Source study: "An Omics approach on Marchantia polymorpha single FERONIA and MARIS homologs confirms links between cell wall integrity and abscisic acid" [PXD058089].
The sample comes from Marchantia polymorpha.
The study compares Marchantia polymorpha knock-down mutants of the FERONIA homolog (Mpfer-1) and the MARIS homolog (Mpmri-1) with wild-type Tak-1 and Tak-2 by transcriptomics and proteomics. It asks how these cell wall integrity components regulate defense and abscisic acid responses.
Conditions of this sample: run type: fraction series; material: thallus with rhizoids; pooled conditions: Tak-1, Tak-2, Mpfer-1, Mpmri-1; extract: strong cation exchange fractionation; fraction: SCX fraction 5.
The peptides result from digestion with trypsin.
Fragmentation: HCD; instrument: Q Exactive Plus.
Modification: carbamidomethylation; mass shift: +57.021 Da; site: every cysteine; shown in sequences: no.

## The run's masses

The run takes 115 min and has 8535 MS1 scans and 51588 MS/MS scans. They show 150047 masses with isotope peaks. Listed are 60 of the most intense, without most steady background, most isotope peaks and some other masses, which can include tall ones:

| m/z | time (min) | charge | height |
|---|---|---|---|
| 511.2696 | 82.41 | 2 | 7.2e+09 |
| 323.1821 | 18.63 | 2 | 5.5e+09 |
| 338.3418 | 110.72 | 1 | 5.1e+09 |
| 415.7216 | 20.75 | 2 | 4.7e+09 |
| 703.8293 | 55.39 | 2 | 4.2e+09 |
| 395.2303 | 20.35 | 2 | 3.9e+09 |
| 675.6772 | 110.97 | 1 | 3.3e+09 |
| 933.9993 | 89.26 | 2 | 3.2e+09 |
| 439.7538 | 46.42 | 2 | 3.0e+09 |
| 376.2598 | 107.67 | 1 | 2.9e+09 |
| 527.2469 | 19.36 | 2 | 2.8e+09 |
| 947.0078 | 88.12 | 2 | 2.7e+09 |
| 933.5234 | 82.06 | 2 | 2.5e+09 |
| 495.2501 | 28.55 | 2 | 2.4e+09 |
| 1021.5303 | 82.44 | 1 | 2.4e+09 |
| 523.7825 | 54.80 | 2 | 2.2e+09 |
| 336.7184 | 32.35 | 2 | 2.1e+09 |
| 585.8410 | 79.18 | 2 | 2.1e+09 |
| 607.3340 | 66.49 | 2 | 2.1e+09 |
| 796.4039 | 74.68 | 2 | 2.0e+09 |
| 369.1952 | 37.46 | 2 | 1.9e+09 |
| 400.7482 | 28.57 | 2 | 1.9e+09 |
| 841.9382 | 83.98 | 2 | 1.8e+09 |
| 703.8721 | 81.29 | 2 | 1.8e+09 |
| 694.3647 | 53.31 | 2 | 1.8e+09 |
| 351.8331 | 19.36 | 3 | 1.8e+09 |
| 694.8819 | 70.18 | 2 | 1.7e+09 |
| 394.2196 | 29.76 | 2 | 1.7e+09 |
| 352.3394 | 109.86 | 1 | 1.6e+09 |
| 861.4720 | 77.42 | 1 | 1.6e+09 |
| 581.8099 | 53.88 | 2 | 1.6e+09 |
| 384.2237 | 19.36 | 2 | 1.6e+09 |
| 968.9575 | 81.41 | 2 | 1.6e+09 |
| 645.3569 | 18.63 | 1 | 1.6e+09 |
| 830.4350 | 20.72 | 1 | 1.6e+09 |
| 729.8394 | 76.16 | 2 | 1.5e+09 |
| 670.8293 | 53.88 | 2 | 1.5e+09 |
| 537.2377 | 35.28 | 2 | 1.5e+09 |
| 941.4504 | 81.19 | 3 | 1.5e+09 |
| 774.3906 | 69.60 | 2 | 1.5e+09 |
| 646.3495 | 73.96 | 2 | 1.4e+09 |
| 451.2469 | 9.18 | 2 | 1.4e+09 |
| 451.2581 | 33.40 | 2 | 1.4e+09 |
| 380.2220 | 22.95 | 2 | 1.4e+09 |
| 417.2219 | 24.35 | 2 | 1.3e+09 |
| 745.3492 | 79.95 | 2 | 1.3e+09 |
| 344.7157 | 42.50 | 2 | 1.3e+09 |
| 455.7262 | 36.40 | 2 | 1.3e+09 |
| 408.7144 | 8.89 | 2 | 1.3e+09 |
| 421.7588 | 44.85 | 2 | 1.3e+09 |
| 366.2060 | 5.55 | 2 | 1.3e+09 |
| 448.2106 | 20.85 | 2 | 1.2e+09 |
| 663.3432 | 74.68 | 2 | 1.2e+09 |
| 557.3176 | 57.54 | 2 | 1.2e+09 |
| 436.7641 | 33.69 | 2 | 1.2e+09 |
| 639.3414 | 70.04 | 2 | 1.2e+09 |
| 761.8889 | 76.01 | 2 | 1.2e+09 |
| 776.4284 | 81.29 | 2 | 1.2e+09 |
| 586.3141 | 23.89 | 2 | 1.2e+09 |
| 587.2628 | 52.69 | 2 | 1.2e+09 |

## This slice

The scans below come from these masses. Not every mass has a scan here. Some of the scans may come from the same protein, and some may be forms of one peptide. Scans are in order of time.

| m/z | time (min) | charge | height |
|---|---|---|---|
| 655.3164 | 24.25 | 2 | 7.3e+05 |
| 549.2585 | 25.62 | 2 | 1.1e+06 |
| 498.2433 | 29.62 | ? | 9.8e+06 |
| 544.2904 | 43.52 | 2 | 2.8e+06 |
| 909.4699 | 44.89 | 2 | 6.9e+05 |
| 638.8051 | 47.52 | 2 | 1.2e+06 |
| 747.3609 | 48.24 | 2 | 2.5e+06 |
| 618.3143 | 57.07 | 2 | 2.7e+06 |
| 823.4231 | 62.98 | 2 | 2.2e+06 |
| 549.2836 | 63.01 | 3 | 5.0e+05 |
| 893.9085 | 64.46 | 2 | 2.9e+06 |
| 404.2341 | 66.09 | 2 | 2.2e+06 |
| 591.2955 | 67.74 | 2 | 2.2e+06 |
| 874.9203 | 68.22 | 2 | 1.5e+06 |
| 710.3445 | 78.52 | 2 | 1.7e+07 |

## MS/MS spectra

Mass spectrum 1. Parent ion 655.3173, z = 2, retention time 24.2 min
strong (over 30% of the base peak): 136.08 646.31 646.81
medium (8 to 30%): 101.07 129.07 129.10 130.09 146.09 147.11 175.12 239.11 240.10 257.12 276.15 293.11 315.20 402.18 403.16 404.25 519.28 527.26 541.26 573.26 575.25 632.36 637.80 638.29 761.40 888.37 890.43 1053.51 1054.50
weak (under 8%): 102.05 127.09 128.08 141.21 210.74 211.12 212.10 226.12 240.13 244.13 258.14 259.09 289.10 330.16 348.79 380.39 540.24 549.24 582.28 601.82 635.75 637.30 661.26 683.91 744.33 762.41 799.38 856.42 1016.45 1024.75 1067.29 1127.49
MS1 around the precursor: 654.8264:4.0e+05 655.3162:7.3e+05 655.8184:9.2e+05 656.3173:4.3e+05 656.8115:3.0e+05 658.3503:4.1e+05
Ions assigned:
mz,ion
147.11,y1 +K
276.15,y2 +E
404.25,y3 +K
519.28,y4 +D
632.36,y5 +L
761.40,y6 +E
1053.51,y8 +YE
527.26,y8(2+)
257.12,b2 +QQ
129.10,y1-H2O
130.09,y1-NH3
258.14,y2-H2O
582.28,y9-H2O(2+)
239.11,b2-H2O
240.10,b2-NH3
402.18,b3-H2O
403.16,b3-NH3
888.37,b7-H2O
573.26,b9-H2O(2+)
101.07,a1
646.31,prec-H2O(2+)
646.81,prec-NH3(2+)
244.13,DK internal
259.09,EE internal
293.11,YE internal
102.05,imm E
136.08,imm Y
Proposed sequence: QQYEELDKEK
Match probability: 99%

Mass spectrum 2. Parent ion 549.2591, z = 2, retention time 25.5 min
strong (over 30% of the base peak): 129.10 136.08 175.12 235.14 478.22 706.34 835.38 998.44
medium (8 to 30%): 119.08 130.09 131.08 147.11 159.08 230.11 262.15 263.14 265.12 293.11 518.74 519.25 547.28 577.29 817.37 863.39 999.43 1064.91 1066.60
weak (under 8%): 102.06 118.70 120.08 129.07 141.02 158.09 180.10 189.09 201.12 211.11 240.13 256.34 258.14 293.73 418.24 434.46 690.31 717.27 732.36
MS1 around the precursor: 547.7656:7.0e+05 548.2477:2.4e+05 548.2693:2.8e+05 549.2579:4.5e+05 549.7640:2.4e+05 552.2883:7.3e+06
Ions assigned:
mz,ion
175.12,y1 +R
262.15,y2 +S
478.22,y4 +SE
577.29,y5 +V
706.34,y6 +E
835.38,y7 +E
998.44,y8 +Y
263.14,b2 +VY
158.09,y1-NH3
817.37,y7-H2O
235.14,a2
265.12,YE-CO internal
293.11,YE internal
102.06,imm E
136.08,imm Y
Proposed sequence: VYEEVSESR
Match probability: 99%

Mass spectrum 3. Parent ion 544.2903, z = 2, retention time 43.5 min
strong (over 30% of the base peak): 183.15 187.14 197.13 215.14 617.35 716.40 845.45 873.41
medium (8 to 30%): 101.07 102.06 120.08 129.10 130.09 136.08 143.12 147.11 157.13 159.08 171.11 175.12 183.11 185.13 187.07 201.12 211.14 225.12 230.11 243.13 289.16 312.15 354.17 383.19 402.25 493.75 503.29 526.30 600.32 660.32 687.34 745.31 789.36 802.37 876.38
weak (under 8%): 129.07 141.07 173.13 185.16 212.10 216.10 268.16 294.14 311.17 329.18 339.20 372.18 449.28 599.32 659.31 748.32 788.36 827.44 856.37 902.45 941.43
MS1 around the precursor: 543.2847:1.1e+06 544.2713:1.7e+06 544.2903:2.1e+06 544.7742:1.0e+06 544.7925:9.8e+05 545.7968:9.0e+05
Ions assigned:
mz,ion
175.12,y1 +R
289.16,y2 +N
402.25,y3 +L
503.29,y4 +T
716.40,y6 +VN
845.45,y7 +E
243.13,b2 +EI
372.18,b3 +E
599.32,y5-H2O
600.32,y5-NH3
827.44,y7-H2O
225.12,b2-H2O
354.17,b3-H2O
102.06,a1
215.14,a2
311.17,NTL-H2O internal
329.18,NTL internal
Proposed sequence: EIEVNTLNR
Match probability: 99%

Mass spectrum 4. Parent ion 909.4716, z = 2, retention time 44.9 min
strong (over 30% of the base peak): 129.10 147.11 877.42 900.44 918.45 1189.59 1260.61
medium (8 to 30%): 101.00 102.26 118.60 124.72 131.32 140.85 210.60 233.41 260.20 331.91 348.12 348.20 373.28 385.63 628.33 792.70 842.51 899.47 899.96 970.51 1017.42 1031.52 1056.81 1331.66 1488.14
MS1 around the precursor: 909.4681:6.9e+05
Ions assigned:
mz,ion
147.11,y1 +K
260.20,y2 +I
918.45,y8
1031.52,y9 +I
1189.59,y11 +GT
1260.61,y12 +A
1331.66,y13 +A
628.33,b6
899.47,b9 +GTI
970.51,b10 +A
129.10,y1-H2O
899.96,prec-H2O(2+)
900.44,prec-NH3(2+)
Proposed sequence: KVEEAAGTIAQQSDEIK as its M+1 isotope
Match probability: 90%

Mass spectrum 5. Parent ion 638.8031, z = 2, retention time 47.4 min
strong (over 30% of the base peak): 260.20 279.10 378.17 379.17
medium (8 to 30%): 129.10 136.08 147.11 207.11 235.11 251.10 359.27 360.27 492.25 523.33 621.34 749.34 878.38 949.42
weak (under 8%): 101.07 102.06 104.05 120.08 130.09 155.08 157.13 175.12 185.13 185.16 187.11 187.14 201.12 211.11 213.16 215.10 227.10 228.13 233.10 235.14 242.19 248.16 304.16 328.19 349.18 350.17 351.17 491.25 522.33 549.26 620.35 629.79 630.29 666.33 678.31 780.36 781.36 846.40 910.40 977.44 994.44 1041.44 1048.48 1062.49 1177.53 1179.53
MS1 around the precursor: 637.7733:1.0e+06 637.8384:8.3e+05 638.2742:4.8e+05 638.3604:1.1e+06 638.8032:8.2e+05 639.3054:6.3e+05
Ions assigned:
mz,ion
175.12,y1 +R
349.18,y3 +SS
549.26,y5 +AE
678.31,y6 +E
749.34,y7 +A
878.38,y8 +E
949.42,y9 +A
1062.49,y10 +L
1177.53,y11 +D
215.10,b2 +VD
328.19,b3 +L
781.36,b8-H2O
187.11,a2
629.79,prec-H2O(2+)
630.29,prec-NH3(2+)
102.06,imm E
Proposed sequence: VDLAEAEAESSR
Match probability: 90%

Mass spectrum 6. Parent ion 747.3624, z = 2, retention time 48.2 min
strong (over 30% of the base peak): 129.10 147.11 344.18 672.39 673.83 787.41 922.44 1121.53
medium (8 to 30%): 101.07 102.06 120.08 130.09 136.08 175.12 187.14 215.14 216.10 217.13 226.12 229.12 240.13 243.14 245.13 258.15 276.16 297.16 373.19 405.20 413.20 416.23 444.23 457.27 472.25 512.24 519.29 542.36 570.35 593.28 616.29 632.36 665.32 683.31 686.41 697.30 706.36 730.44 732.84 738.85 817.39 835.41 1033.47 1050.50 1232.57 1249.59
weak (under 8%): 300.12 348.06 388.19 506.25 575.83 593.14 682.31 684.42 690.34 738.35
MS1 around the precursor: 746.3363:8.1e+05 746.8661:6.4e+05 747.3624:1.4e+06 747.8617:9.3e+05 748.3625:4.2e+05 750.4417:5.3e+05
Ions assigned:
mz,ion
147.11,y1 +K
276.16,y2 +E
405.20,y3 +E
506.25,y4 +T
593.28,y5 +S
706.36,y6 +L
835.41,y7 +E
922.44,y8 +S
1050.50,y9 +Q
1121.53,y10 +A
1249.59,y11 +Q
673.83,y12(2+) +P
245.13,b2 +FP
373.19,b3 +Q
444.23,b4 +A
129.10,y1-H2O
130.09,y1-NH3
258.15,y2-H2O
817.39,y7-H2O
1033.47,y9-NH3
1232.57,y11-NH3
616.29,y11-H2O(2+)
665.32,y12-NH3(2+)
217.13,a2
416.23,a4
738.85,prec-NH3(2+)
215.14,EL-CO internal
216.10,QS internal
226.12,PQ internal
243.14,EL internal
297.16,PQA internal
101.07,imm Q
102.06,imm E
120.08,imm F
Proposed sequence: FPQAQSELSTEEK
Match probability: 99%

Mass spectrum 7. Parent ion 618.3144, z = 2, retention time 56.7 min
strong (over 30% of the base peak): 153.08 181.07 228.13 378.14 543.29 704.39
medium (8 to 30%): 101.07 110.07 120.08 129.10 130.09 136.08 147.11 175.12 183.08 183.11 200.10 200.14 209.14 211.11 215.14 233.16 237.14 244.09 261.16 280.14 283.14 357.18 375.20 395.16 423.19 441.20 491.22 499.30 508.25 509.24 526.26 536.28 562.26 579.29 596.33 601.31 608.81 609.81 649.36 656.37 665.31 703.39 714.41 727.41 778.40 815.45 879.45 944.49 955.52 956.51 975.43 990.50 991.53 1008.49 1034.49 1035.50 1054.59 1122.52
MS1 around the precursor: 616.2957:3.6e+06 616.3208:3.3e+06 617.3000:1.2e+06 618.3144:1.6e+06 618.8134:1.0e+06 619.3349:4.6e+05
Ions assigned:
mz,ion
147.11,y1 +K
536.28,y4 +M(+15.99)LE
665.31,y5 +E
778.40,y6 +L
879.45,y7 +T
1008.49,y8 +E
228.13,b2 +LN
357.18,b3 +E
129.10,y1-H2O
130.09,y1-NH3
714.41,y6-CH4SO
815.45,y7-CH4SO
944.49,y8-CH4SO
211.11,b2-NH3
441.20,b4-NH3
200.14,a2
Proposed sequence: LNETLEM(+15.99)LEK
Match probability: 99%

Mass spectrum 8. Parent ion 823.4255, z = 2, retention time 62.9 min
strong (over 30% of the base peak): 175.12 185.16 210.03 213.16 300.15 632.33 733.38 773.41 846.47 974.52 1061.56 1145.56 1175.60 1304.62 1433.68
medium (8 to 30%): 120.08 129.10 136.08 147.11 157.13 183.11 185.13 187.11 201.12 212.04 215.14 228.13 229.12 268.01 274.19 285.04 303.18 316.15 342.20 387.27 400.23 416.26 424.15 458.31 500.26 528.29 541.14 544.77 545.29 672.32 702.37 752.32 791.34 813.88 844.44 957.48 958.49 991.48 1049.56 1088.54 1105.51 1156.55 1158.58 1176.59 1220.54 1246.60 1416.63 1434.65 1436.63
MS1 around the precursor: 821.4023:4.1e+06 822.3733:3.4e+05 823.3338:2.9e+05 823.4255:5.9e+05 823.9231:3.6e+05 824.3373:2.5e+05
Ions assigned:
mz,ion
175.12,y1 +R
303.18,y2 +Q
416.26,y3 +L
632.33,y5 +SE
733.38,y6 +T
846.47,y7 +L
974.52,y8 +Q
1061.56,y9 +S
1175.60,y10 +N
1433.68,y12 +EE
213.16,b2 +LV
342.20,b3 +E
672.32,b6 +ENS
957.48,y8-NH3
1158.58,y10-NH3
185.16,a2
201.12,VE-CO internal
215.14,LT internal
229.12,VE internal
Proposed sequence: LVEENSQLTSELQR
Match probability: 99%

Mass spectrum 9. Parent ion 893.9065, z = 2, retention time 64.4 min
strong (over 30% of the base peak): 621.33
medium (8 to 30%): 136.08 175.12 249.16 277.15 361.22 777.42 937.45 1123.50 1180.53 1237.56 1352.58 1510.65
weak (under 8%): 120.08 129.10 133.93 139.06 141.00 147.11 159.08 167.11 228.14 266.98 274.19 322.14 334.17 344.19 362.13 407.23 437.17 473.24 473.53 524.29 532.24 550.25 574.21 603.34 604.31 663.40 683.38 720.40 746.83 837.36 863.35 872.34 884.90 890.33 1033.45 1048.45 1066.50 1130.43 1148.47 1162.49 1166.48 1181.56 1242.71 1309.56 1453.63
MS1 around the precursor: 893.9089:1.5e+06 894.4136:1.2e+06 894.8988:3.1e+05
Ions assigned:
mz,ion
175.12,y1 +R
274.19,y2 +V
361.22,y3 +S
524.29,y4 +Y
621.33,y5 +P
720.40,y6 +V
777.42,y7 +G
937.45,y8 +C
1066.50,y9 +E
1123.50,y10 +G
1180.53,y11 +G
1237.56,y12 +G
1352.58,y13 +D
1453.63,y14 +T
1510.65,y15 +G
837.36,y16(2+) +Y
277.15,b2 +LY
334.17,b3 +G
550.25,b5 +TD
1166.48,b12
344.19,y3-NH3
604.31,y5-NH3
746.83,y15-H2O(2+)
532.24,b5-H2O
1148.47,b12-H2O
249.16,a2
884.90,prec-H2O(2+)
159.08,GT internal
322.14,YGT internal
437.17,YGTD internal
136.08,imm Y
Proposed sequence: LYGTDGGGECGVPYSVR
Match probability: 99%

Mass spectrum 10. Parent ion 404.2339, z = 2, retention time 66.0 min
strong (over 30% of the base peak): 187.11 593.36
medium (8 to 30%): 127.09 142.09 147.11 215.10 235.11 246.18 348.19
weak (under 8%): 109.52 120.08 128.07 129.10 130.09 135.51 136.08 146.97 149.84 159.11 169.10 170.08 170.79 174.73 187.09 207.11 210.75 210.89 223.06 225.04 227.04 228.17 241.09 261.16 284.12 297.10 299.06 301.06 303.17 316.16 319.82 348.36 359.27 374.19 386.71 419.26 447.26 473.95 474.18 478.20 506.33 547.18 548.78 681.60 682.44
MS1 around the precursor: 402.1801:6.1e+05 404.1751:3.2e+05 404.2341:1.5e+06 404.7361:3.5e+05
Ions assigned:
mz,ion
147.11,y1 +K
246.18,y2 +V
359.27,y3 +L
506.33,y4 +F
593.36,y5 +S
215.10,b2 +DV
129.10,y1-H2O
130.09,y1-NH3
228.17,y2-H2O
284.12,b3-H2O
187.11,a2
207.11,SF-CO internal
235.11,SF internal
261.16,FL internal
348.19,SFL internal
447.26,VSFL internal
120.08,imm F
Proposed sequence: DVSFLVK
Match probability: 99%

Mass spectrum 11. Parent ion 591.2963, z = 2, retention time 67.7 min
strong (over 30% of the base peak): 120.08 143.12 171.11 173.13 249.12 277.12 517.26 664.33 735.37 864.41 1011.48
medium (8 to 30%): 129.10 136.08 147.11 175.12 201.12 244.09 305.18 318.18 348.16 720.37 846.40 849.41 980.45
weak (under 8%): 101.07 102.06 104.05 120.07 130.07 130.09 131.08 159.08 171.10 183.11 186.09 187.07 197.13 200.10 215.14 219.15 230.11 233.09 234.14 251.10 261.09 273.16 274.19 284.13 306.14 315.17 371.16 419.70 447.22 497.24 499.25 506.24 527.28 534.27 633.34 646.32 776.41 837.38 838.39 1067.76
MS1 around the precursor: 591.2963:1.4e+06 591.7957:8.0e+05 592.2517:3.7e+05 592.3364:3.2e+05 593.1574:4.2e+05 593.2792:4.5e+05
Ions assigned:
mz,ion
147.11,y1 +K
234.14,y2 +S
305.18,y3 +A
517.26,y5 +PD
664.33,y6 +F
735.37,y7 +A
864.41,y8 +E
1011.48,y9 +F
506.24,y9(2+)
171.11,b2 +AV
318.18,b3 +F
447.22,b4 +E
129.10,y1-H2O
130.09,y1-NH3
499.25,y5-H2O
646.32,y6-H2O
846.40,y8-H2O
497.24,y9-H2O(2+)
143.12,a2
131.08,AS-CO internal
159.08,AS internal
187.07,DA internal
249.12,FE-CO internal
277.12,FE internal
284.13,PDA internal
348.16,FEA internal
371.16,PDAS internal
102.06,imm E
120.08,imm F
Proposed sequence: AVFEAFPDASK
Match probability: 99%

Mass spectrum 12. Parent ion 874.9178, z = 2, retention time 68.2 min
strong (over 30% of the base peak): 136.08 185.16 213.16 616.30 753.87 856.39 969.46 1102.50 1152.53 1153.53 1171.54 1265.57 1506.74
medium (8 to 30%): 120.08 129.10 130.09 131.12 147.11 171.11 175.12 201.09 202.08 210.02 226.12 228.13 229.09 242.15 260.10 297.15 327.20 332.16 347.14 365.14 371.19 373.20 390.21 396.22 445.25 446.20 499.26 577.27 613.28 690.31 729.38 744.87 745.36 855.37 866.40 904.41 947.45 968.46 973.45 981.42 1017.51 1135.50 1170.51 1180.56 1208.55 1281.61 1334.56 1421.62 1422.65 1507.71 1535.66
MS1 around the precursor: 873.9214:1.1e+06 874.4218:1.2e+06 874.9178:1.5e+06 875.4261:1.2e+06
Ions assigned:
mz,ion
175.12,y1 +R
616.30,y5
729.38,y6 +L
973.45,y8 +DE
1102.50,y9 +E
1265.57,y10 +Y
171.11,b2 +VA
371.19,b4 +EA
866.40,prec-NH3(2+)
136.08,imm Y
Proposed sequence: VAEALYEDELPSQER
Match probability: 90%

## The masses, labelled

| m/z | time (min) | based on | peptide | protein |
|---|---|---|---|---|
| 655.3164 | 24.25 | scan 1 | QQYEELDKEK | Uncharacterized protein (A0A176W837) |
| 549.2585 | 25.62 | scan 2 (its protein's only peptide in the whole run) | VYEEVSESR | DUF676 domain-containing protein (A0AAF6B7M4) (rests on one peptide) |
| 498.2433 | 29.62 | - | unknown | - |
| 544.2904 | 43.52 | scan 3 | EIEVNTLNR | Uncharacterized protein (A0A176W837) |
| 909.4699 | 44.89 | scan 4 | KVEEAAGTIAQQSDEIK as its M+1 isotope | Uncharacterized protein (A0A176W837) |
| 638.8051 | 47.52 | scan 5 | VDLAEAEAESSR | Uncharacterized protein (A0A176W837) |
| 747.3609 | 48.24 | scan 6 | FPQAQSELSTEEK | Uncharacterized protein (A0A176W837) |
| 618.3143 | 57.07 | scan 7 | LNETLEM(+15.99)LEK | Uncharacterized protein (A0A176WPL4) |
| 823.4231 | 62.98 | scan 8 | LVEENSQLTSELQR | Uncharacterized protein (A0A176W837) |
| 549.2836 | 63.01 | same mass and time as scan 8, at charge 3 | LVEENSQLTSELQR | Uncharacterized protein (A0A176W837) |
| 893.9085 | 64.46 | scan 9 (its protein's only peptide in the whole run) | LYGTDGGGECGVPYSVR | Purple acid phosphatase (A0A176VVN2) (rests on one peptide) |
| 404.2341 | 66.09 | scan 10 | DVSFLVK | Uncharacterized protein (A0A176W837) |
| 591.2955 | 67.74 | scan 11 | AVFEAFPDASK | Uncharacterized protein (A0A176W837) |
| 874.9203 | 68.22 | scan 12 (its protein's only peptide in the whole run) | VAEALYEDELPSQER | Uncharacterized protein (A0A176WHV1) (rests on one peptide) |
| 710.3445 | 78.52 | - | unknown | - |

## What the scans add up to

- Scans 1, 3, 4, 5, 6, 8, 10 and 11: 8 peptides of Uncharacterized protein (AXG93_1862s1210, A0A176W837). These scans cover residues 1206-1215, 1313-1326, 1368-1380, 1757-1763, 1768-1778, 1963-1988 and 2542-2553 of its 3466 residues.